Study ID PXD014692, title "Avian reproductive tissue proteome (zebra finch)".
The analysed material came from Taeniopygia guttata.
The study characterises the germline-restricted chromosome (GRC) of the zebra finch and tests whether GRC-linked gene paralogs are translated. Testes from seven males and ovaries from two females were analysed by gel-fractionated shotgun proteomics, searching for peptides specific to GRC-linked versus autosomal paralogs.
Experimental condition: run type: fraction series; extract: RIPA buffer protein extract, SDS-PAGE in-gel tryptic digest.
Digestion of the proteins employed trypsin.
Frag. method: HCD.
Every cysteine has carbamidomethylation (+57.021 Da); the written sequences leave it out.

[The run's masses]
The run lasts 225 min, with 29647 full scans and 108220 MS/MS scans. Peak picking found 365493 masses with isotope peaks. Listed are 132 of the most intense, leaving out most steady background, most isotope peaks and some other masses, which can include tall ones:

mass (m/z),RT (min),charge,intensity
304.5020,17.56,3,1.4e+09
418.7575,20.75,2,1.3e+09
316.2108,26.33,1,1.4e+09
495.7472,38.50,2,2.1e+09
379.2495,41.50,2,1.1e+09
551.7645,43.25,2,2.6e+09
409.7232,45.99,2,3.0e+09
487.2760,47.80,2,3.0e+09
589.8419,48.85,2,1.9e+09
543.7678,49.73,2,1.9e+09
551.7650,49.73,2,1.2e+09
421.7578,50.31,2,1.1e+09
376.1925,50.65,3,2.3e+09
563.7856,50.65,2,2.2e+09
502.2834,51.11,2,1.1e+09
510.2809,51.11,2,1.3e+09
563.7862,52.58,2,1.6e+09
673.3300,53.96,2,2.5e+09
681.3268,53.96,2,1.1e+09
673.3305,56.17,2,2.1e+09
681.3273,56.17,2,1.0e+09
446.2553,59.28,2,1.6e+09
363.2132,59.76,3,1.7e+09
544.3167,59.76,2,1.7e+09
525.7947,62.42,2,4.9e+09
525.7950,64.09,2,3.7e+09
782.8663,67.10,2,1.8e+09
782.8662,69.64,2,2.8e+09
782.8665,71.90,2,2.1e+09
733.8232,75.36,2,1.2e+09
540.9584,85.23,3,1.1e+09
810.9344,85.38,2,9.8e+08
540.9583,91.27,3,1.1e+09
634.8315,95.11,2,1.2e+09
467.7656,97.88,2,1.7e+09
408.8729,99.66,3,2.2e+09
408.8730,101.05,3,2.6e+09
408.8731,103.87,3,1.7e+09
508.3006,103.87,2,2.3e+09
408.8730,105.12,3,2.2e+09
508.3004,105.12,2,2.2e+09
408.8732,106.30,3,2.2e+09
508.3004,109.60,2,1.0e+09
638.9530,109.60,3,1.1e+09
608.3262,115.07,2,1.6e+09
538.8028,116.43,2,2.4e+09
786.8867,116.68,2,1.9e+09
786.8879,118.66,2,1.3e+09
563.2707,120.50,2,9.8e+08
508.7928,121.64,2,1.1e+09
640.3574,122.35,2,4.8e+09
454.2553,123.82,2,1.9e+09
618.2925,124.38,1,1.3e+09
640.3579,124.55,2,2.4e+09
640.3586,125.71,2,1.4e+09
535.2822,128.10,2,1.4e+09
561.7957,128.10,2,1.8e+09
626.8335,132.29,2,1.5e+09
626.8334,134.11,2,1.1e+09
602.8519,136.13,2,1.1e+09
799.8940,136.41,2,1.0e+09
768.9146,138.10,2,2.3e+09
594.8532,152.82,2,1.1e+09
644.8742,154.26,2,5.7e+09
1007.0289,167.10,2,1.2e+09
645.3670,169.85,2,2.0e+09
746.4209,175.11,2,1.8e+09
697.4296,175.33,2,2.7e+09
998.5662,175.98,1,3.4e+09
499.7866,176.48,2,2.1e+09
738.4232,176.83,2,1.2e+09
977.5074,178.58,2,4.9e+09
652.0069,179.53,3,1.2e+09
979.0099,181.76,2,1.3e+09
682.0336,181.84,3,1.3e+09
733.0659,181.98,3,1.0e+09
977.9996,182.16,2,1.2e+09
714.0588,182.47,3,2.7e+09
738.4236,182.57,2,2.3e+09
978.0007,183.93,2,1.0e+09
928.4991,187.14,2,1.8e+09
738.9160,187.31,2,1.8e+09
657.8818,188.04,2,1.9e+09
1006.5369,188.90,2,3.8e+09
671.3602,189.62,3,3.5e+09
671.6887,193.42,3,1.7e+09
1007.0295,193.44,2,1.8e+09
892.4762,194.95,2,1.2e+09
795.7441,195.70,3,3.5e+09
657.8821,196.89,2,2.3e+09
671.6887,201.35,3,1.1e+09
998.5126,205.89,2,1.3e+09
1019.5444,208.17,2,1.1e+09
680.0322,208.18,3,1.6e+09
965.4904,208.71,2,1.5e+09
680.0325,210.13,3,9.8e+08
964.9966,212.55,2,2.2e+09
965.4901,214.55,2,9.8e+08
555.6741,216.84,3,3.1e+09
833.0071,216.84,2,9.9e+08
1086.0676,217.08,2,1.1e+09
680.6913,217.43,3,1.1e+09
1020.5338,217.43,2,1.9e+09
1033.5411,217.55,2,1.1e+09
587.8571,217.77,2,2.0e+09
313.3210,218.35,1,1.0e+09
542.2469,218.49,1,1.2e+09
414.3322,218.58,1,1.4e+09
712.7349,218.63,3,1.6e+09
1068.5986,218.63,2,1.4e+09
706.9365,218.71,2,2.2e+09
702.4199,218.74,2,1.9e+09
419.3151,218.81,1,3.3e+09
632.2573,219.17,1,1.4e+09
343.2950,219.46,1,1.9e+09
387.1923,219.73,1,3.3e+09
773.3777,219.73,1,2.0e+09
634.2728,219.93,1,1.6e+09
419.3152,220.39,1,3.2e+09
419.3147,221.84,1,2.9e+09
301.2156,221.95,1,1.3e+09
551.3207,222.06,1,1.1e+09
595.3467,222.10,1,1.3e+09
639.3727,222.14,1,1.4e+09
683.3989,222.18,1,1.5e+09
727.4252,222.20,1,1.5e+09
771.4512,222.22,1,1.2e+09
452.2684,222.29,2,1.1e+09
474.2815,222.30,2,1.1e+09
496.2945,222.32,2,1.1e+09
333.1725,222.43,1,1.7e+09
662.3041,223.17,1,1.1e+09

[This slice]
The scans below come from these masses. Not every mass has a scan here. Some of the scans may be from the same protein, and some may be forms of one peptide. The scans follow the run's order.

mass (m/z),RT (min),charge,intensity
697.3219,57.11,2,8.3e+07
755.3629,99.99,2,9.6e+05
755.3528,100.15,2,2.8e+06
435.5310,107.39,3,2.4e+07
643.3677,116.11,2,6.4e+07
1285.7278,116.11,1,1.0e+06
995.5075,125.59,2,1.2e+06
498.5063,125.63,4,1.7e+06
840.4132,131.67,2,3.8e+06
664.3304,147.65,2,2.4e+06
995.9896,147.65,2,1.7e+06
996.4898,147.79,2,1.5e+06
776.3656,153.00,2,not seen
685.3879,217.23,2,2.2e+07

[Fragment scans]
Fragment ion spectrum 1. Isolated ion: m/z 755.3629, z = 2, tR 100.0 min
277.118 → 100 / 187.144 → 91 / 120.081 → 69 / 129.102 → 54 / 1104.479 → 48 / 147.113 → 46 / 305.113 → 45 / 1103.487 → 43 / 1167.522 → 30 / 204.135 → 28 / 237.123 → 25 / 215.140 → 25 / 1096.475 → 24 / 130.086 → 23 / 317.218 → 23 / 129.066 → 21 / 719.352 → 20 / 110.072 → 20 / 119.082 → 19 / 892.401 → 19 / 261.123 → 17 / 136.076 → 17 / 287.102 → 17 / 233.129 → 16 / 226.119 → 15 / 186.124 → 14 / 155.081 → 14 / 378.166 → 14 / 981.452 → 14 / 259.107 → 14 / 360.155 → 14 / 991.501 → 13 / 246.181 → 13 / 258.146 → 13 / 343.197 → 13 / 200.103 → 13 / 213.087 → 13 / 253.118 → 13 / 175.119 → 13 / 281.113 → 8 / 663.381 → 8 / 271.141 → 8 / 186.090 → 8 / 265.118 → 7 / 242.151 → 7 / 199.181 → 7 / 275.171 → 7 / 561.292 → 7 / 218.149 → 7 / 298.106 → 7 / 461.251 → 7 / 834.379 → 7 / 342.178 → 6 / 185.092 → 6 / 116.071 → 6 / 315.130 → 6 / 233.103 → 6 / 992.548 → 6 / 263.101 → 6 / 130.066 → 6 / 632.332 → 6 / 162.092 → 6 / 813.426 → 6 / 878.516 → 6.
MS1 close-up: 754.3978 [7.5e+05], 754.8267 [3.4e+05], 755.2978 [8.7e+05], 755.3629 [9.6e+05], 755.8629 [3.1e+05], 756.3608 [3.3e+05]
Peptide: TLQADFDSAAEDVK
How sure: probable, 90%
Assigned peaks:
y1 +K: 147.113
y2 +V: 246.181
y5 +AED: 561.292
y6 +A: 632.332
y7 +S: 719.352
y8 +D: 834.379
y9 +F: 981.452
y10 +D: 1096.475
y11 +A: 1167.522
b2 +TL: 215.140
b3 +Q: 343.197
y1-H2O: 129.102
y1-NH3: 130.086
a2: 187.144
int(QAD): 315.130
imm. F: 120.081

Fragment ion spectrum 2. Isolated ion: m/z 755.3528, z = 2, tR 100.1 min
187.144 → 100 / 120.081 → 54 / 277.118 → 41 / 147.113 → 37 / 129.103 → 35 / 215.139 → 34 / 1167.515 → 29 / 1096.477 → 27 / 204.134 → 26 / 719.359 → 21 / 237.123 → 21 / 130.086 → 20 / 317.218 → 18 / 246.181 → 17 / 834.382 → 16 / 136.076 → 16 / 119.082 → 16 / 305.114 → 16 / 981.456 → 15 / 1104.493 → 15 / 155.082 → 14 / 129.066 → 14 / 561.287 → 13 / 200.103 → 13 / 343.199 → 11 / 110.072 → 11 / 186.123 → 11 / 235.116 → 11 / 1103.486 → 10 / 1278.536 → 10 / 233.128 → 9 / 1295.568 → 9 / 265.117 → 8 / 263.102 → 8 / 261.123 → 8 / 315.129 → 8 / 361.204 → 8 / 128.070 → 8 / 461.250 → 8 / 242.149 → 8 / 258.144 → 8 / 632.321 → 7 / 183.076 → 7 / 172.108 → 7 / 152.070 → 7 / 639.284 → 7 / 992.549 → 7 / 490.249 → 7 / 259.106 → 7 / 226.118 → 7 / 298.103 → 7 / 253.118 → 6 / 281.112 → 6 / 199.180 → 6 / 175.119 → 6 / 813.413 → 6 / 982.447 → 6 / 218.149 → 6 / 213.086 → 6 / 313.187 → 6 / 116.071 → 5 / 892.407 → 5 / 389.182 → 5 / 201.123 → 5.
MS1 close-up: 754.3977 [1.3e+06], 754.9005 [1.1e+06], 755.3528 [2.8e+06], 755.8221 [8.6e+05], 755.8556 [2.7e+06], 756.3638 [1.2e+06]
Same precursor as scan 1 and at about the same time. Shared peaks include scan 1's y2, y5, y6, y7, y8, y9, y10 and y11.
Peptide: TLQADFDSAAEDVK
How sure: probable, 90%
Assigned peaks:
y1 +K: 147.113
y2 +V: 246.181
y3 +D: 361.204
y4 +E: 490.249
y5 +A: 561.287
y6 +A: 632.321
y7 +S: 719.359
y8 +D: 834.382
y9 +F: 981.456
y10 +D: 1096.477
y11 +A: 1167.515
y12 +Q: 1295.568
b2 +TL: 215.139
b3 +Q: 343.199
y1-H2O: 129.103
y1-NH3: 130.086
y12-NH3: 1278.536
y12-H2O++: 639.284
a2: 187.144
int(QA-CO): 172.108
int(QA): 200.103
int(LQ): 242.149
int(DF): 263.102
int(LQA): 313.187
int(QAD): 315.129
imm. F: 120.081

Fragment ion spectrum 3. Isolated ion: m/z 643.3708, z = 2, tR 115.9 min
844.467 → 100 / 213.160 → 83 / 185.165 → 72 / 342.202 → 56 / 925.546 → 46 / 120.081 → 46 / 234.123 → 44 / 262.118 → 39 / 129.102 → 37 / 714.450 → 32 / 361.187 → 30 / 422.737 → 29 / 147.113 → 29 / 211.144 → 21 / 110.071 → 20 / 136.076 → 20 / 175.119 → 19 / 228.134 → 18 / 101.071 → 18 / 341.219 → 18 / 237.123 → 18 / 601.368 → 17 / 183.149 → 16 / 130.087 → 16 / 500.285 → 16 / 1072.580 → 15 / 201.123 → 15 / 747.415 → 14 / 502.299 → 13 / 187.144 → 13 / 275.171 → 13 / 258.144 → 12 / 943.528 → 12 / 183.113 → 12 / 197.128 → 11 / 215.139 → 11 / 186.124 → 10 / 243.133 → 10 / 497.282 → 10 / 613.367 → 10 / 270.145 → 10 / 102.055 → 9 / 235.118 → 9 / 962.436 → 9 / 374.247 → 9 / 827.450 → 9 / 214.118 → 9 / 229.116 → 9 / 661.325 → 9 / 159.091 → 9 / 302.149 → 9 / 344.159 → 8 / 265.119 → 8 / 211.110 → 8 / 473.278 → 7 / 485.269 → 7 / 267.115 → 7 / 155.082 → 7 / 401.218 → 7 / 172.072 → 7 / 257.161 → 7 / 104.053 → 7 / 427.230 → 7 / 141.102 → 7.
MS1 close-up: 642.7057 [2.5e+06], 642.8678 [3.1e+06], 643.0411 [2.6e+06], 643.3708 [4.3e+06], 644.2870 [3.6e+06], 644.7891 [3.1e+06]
Peptide: VLEVPPIQYAR with an M+1 precursor
How sure: secure, 99%
Assigned peaks:
y1 +R: 175.119
y6: 747.415
y7 +P: 844.467
y7++: 422.737
y8 +V: 943.528
y9 +E: 1072.580
b2 +VL: 213.160
b3 +E: 342.202
a2: 185.165
imm. Q: 101.071
imm. E: 102.055
imm. Y: 136.076

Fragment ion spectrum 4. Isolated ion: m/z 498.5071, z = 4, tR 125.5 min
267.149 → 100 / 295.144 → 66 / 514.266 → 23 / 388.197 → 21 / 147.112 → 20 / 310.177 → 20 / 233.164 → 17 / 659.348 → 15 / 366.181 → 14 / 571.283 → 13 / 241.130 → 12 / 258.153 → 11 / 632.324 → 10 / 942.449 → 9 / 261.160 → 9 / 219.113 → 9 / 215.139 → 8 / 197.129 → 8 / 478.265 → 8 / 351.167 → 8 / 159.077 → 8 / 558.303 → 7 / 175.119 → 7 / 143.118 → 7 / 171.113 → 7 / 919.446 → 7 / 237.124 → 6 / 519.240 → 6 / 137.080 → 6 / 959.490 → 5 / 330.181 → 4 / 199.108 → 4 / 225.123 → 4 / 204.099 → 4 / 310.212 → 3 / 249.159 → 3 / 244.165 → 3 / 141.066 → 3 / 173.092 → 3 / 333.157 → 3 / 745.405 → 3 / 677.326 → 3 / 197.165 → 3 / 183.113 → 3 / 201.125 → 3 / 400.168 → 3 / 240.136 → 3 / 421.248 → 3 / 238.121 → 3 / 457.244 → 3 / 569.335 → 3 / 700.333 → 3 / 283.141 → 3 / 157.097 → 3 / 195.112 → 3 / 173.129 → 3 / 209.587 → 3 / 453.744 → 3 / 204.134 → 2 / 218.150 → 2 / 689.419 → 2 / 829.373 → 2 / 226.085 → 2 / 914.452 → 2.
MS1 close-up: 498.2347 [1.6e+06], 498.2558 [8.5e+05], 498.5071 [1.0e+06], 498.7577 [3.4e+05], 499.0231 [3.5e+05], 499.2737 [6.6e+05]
Peptide: TRPTDEELKELYGFYK with an M+2 precursor
How sure: secure, 99%
Assigned peaks:
y1 +K: 147.112
y2 +Y: 310.177
y3 +F: 457.244
y4 +G: 514.266
y5 +Y: 677.326
y7 +EL: 919.446
b2 +TR: 258.153
b5 +PTD: 571.283
b6 +E: 700.333
b7 +E: 829.373
b8 +L: 942.449
b2-NH3: 241.130
a8: 914.452

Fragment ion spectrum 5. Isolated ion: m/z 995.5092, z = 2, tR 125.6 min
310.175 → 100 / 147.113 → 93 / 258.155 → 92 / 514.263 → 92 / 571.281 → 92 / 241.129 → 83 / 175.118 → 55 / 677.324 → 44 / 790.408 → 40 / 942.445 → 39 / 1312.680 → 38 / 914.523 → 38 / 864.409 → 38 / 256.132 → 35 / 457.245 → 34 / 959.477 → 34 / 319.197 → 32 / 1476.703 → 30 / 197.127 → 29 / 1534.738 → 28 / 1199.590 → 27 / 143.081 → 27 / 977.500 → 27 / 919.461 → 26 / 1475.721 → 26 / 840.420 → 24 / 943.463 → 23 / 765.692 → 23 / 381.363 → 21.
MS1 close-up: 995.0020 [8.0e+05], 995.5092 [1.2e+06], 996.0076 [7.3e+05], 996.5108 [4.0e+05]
Peptide: TRPTDEELKELYGFYK with an M+1 precursor
How sure: secure, 99%
Assigned peaks:
y1 +K: 147.113
y2 +Y: 310.175
y3 +F: 457.245
y4 +G: 514.263
y5 +Y: 677.324
y6 +L: 790.408
y7 +E: 919.461
b2 +TR: 258.155
b5 +PTD: 571.281
b8 +EEL: 942.445
b10 +KE: 1199.590
b11 +L: 1312.680
b12 +Y: 1475.721
b14++ +GF: 840.420
b2-NH3: 241.129

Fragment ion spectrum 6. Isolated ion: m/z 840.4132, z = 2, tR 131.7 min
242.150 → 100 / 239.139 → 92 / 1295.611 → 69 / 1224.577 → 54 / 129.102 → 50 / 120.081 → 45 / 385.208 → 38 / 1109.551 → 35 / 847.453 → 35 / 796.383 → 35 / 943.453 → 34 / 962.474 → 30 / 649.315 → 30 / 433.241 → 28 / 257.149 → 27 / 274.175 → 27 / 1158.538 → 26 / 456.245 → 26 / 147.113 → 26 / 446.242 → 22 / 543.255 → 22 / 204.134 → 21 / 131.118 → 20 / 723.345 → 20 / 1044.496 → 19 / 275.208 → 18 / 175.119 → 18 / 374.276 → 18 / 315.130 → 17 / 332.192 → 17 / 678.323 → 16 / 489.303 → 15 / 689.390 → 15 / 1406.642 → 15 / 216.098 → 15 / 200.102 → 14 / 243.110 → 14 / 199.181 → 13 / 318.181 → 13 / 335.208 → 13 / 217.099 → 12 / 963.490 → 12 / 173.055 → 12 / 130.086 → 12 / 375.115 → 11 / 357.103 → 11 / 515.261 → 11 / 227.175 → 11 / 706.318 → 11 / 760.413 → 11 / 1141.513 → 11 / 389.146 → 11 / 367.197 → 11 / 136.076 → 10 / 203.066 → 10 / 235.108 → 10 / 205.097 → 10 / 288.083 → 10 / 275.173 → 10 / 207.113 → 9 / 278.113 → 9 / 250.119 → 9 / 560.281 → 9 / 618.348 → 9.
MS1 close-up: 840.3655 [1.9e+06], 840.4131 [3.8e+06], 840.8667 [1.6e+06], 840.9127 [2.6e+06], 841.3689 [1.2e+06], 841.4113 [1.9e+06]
Peptide: [Acetyl]-TLQADFDSAAEDVKK
How sure: secure, 99%
Assigned peaks:
y1 +K: 147.113
y2 +K: 275.208
y3 +V: 374.276
y4 +D: 489.303
y5 +E: 618.348
y6 +A: 689.390
y7 +A: 760.413
y8 +S: 847.453
y9 +D: 962.474
y10 +F: 1109.551
y11 +D: 1224.577
y12 +A: 1295.611
b2 +[Acetyl]-TL: 257.149
b3 +Q: 385.208
b4 +A: 456.245
y1-H2O: 129.102
y1-NH3: 130.086
y13-NH3: 1406.642
b2-H2O: 239.139
b3-H2O: 367.197
int(QA): 200.102
int(DS): 203.066
int(LQ): 242.150
int(QAD): 315.130
imm. F: 120.081

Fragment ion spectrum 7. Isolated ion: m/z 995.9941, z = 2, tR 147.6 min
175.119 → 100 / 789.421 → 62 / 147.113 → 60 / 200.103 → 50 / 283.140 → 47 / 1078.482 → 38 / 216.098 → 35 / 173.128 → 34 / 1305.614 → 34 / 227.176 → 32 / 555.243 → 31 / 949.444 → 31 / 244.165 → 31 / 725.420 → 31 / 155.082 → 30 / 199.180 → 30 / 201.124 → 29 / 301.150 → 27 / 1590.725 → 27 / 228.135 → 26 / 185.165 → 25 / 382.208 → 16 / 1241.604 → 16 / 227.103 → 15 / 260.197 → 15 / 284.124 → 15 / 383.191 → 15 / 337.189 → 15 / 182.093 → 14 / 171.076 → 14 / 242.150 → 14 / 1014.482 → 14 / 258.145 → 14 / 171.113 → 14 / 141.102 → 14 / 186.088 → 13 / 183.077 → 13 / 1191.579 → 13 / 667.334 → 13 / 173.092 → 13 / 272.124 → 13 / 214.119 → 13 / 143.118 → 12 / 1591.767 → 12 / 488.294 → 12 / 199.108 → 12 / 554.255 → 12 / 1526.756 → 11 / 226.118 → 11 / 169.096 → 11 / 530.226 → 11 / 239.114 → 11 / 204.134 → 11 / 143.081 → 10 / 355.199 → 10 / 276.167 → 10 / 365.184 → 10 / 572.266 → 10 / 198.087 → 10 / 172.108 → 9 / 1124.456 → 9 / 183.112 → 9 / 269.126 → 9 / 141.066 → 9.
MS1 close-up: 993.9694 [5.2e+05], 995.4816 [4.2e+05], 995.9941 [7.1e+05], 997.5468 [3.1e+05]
Peptide: QATVGDINIECPGM[Oxidation]LDLK with an M+1 precursor
How sure: favoured, 65%
Other candidates: QATVGDINIECP[Oxidation]GMLDLK with an M+1 precursor, outside chance, 25%
Localization is not certain.
Assigned peaks for the leading candidate:
y1 +K: 147.113
y2 +L: 260.197
y7: 789.421
y8 +C: 949.444
y9 +E: 1078.482
y10 +I: 1191.579
y11 +N: 1305.614
y14 +GDI: 1590.725
b2 +QA: 200.103
b3 +T: 301.150
b6 +VGD: 572.266
y7-CH4SO: 725.420
y14-CH4SO: 1526.756
b2-H2O: 182.093
b2-NH3: 183.077
b3-H2O: 283.140
b3-NH3: 284.124
b4-H2O: 382.208
b4-NH3: 383.191
b6-H2O: 554.255
b6-NH3: 555.243
b7-H2O: 667.334
a2: 172.108
int(PG): 155.082
int(AT): 173.092
int(TV-CO): 173.128
int(TV-H2O): 183.112
int(TV): 201.124
int(IN): 228.135
int(TVG): 258.145
int(VGD): 272.124
int(PGM[Oxidation]LD): 530.226

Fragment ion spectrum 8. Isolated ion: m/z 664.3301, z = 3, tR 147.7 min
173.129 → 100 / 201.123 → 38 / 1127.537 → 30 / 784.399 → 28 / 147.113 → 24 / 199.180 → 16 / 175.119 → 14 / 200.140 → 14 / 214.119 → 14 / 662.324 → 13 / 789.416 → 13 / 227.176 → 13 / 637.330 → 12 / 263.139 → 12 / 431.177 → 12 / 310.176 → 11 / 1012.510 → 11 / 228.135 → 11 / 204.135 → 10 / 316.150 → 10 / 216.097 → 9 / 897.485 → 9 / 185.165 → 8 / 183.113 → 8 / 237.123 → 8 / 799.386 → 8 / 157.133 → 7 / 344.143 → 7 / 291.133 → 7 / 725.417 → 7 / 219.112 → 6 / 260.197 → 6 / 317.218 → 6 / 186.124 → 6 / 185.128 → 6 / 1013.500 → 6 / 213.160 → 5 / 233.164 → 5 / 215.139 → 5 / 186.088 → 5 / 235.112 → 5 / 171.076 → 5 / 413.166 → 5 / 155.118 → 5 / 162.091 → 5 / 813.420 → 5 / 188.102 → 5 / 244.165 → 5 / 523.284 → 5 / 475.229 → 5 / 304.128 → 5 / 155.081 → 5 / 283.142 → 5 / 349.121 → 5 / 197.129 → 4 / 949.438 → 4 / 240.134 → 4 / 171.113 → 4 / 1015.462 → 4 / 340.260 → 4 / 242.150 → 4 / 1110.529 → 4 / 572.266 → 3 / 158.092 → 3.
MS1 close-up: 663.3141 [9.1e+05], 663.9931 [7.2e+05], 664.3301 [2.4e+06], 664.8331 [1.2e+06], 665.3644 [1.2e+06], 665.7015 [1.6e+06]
Peptide: QATVGDINIECPGM[Oxidation]LDLK with an M+1 precursor
How sure: uncertain, 40%
Other candidates: QATVGDINIECP[Oxidation]GMLDLK with an M+1 precursor, outside chance, 20%; anything else, uncertain, 40%
Localization is not certain.
Assigned peaks for the leading candidate:
y1 +K: 147.113
y2 +L: 260.197
y7: 789.416
y8 +C: 949.438
y8++: 475.229
b6: 572.266
b8 +IN: 799.386
y7-CH4SO: 725.417
b3-H2O: 283.142

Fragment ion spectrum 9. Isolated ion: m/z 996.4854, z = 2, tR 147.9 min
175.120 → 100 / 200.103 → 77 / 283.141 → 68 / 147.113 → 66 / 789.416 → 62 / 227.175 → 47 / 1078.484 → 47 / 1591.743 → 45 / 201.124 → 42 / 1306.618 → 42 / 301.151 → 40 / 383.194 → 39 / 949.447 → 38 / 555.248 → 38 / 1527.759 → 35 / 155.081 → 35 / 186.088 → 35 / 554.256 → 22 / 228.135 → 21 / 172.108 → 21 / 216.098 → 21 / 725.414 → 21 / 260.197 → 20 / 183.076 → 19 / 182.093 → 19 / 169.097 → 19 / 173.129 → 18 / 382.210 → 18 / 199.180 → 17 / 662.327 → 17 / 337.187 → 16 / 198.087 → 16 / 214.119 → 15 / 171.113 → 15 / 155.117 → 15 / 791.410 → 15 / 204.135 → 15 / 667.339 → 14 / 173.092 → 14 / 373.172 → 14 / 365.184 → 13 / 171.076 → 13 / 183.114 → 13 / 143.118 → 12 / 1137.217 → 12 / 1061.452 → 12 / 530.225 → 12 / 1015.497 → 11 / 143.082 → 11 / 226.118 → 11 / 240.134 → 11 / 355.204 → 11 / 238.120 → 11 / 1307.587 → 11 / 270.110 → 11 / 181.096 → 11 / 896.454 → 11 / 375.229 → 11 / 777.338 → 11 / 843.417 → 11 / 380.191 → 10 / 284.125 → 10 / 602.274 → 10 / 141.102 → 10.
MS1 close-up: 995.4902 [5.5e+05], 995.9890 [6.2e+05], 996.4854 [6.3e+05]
Peptide: QATVGDIN[Deamidated]IECPGM[Oxidation]LDLK with an M+1 precursor
How sure: probable, 90%
Assigned peaks:
y1 +K: 147.113
y2 +L: 260.197
y3 +D: 375.229
y7: 789.416
y8 +C: 949.447
y9 +E: 1078.484
y11 +N[Deamidated]I: 1306.618
y14 +GDI: 1591.743
b2 +QA: 200.103
b3 +T: 301.151
y7-CH4SO: 725.414
y9-NH3: 1061.452
b2-H2O: 182.093
b2-NH3: 183.076
b3-H2O: 283.141
b3-NH3: 284.125
b4-H2O: 382.210
b4-NH3: 383.194
b6-H2O: 554.256
b6-NH3: 555.248
b7-H2O: 667.339
a2: 172.108
int(PG): 155.081
int(AT): 173.092
int(TV-CO): 173.129
int(TV-H2O): 183.114
int(TV): 201.124
int(TVGD): 373.172
int(PGM[Oxidation]LD): 530.225

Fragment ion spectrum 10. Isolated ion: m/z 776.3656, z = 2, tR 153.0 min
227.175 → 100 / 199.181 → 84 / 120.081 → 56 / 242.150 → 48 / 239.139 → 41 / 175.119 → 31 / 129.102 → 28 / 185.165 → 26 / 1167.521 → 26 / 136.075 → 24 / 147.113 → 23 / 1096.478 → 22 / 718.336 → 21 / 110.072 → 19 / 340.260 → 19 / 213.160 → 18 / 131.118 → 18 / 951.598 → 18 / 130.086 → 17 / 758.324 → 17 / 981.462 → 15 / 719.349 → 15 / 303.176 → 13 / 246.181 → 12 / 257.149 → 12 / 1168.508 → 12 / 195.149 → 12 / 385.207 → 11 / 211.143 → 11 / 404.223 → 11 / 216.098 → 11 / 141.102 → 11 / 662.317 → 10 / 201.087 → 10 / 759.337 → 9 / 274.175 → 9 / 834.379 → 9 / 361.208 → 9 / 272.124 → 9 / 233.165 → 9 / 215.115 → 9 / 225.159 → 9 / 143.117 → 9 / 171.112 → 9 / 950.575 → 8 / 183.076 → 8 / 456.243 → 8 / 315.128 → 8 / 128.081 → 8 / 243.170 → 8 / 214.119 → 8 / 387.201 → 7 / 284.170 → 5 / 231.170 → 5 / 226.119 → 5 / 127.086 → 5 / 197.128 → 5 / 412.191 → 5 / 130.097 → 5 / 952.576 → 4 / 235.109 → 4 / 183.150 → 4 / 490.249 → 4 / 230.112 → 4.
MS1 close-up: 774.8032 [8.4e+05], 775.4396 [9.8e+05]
Compared with scan 1, the neutral mass is about 42.01 Da heavier. The peaks in common include that scan's y1, y2, y7, y8, y9, y10 and y11. Moved by the same mass: that scan's b2 to 257.149, b3 to 385.207.
Peptide: [Acetyl]-TLQADFDSAAEDVK
How sure: secure, 99%
Assigned peaks:
y1 +K: 147.113
y2 +V: 246.181
y3 +D: 361.208
y4 +E: 490.249
y7 +SAA: 719.349
y8 +D: 834.379
y9 +F: 981.462
y10 +D: 1096.478
y11 +A: 1167.521
b2 +[Acetyl]-TL: 257.149
b3 +Q: 385.207
b4 +A: 456.243
b6 +DF: 718.336
y1-H2O: 129.102
y1-NH3: 130.086
b2-H2O: 239.139
int(SAA): 230.112
int(AAE): 272.124
int(QAD): 315.128
imm. F: 120.081

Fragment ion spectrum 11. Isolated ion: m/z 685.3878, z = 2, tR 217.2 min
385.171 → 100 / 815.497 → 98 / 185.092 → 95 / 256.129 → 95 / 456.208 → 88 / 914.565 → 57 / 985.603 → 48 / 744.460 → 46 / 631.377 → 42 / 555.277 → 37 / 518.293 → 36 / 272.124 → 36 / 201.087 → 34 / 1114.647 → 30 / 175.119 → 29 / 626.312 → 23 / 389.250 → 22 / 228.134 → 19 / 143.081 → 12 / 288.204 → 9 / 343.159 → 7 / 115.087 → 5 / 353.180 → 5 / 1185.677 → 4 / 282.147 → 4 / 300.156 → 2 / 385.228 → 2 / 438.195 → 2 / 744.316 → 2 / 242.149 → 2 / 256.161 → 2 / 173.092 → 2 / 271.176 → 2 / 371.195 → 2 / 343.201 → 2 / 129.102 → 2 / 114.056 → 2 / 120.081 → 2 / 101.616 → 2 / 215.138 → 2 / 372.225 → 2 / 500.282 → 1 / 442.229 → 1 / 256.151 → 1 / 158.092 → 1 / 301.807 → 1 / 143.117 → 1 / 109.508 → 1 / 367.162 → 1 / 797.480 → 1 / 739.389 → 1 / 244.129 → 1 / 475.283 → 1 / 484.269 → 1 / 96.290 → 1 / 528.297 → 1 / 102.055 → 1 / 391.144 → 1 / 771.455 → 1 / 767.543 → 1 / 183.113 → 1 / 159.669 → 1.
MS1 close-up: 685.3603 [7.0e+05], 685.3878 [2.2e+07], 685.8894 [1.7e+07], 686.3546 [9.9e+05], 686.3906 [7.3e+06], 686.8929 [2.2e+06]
Peptide: [Acetyl]-AAAEAVALLETLR
How sure: secure, 99%
Assigned peaks:
y1 +R: 175.119
y2 +L: 288.204
y3 +T: 389.250
y4 +E: 518.293
y5 +L: 631.377
y6 +L: 744.460
y7 +A: 815.497
y8 +V: 914.565
y9 +A: 985.603
y10 +E: 1114.647
y11 +A: 1185.677
b1 +[Acetyl]-A: 114.056
b2 +A: 185.092
b3 +A: 256.129
b4 +E: 385.171
b5 +A: 456.208
b6 +V: 555.277
b7 +A: 626.312
y1-NH3: 158.092
y2-NH3: 271.176
y3-NH3: 372.225
y4-H2O: 500.282
y7-H2O: 797.480
b4-H2O: 367.162
b5-H2O: 438.195
a3: 228.134
int(AA-CO): 115.087
int(AA): 143.081
int(AE-CO): 173.092
int(AE): 201.087
int(TL): 215.138
int(AVA): 242.149
int(AAE): 272.124
int(EAV-H2O): 282.147
int(EAV): 300.156
int(AAEA): 343.159
int(AEAV): 371.195
imm. E: 102.055

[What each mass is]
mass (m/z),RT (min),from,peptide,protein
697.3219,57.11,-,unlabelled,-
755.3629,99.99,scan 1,TLQADFDSAAEDVK,Putative acyl-Coenzyme A binding domain containing 7 (B5FYA7)
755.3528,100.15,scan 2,TLQADFDSAAEDVK,Putative acyl-Coenzyme A binding domain containing 7 (B5FYA7)
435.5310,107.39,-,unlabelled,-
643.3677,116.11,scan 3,VLEVPPIQYAR with an M+1 precursor,ACOT7
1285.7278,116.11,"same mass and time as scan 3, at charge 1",VLEVPPIQYAR with an M+1 precursor,ACOT7
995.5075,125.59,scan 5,TRPTDEELKELYGFYK with an M+1 precursor,Putative acyl-Coenzyme A binding domain containing 7 (B5FYA7)
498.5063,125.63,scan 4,TRPTDEELKELYGFYK with an M+2 precursor,Putative acyl-Coenzyme A binding domain containing 7 (B5FYA7)
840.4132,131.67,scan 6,[Acetyl]-TLQADFDSAAEDVKK,Putative acyl-Coenzyme A binding domain containing 7 (B5FYA7)
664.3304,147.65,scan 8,QATVGDINIECPGM[Oxidation]LDLK with an M+1 precursor (only a guess),"Putative acyl-Coenzyme A binding domain containing 7 (B5FYA7), if the peptide is right"
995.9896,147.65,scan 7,QATVGDINIECPGM[Oxidation]LDLK with an M+1 precursor (site uncertain),Putative acyl-Coenzyme A binding domain containing 7 (B5FYA7)
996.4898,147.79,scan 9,QATVGDIN[Deamidated]IECPGM[Oxidation]LDLK with an M+1 precursor,Putative acyl-Coenzyme A binding domain containing 7 (B5FYA7)
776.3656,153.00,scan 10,[Acetyl]-TLQADFDSAAEDVK,Putative acyl-Coenzyme A binding domain containing 7 (B5FYA7)
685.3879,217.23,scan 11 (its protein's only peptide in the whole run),[Acetyl]-AAAEAVALLETLR,Neuroguidin (A0A674HFS6) (rests on one peptide)

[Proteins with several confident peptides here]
- Scans 1, 2, 4, 5, 6, 7, 9 and 10: 4 peptides of Putative acyl-Coenzyme A binding domain containing 7 (B5FYA7). These scans cover residues 2-16 and 19-52 of its 88 residues. Scan 8 may belong here too.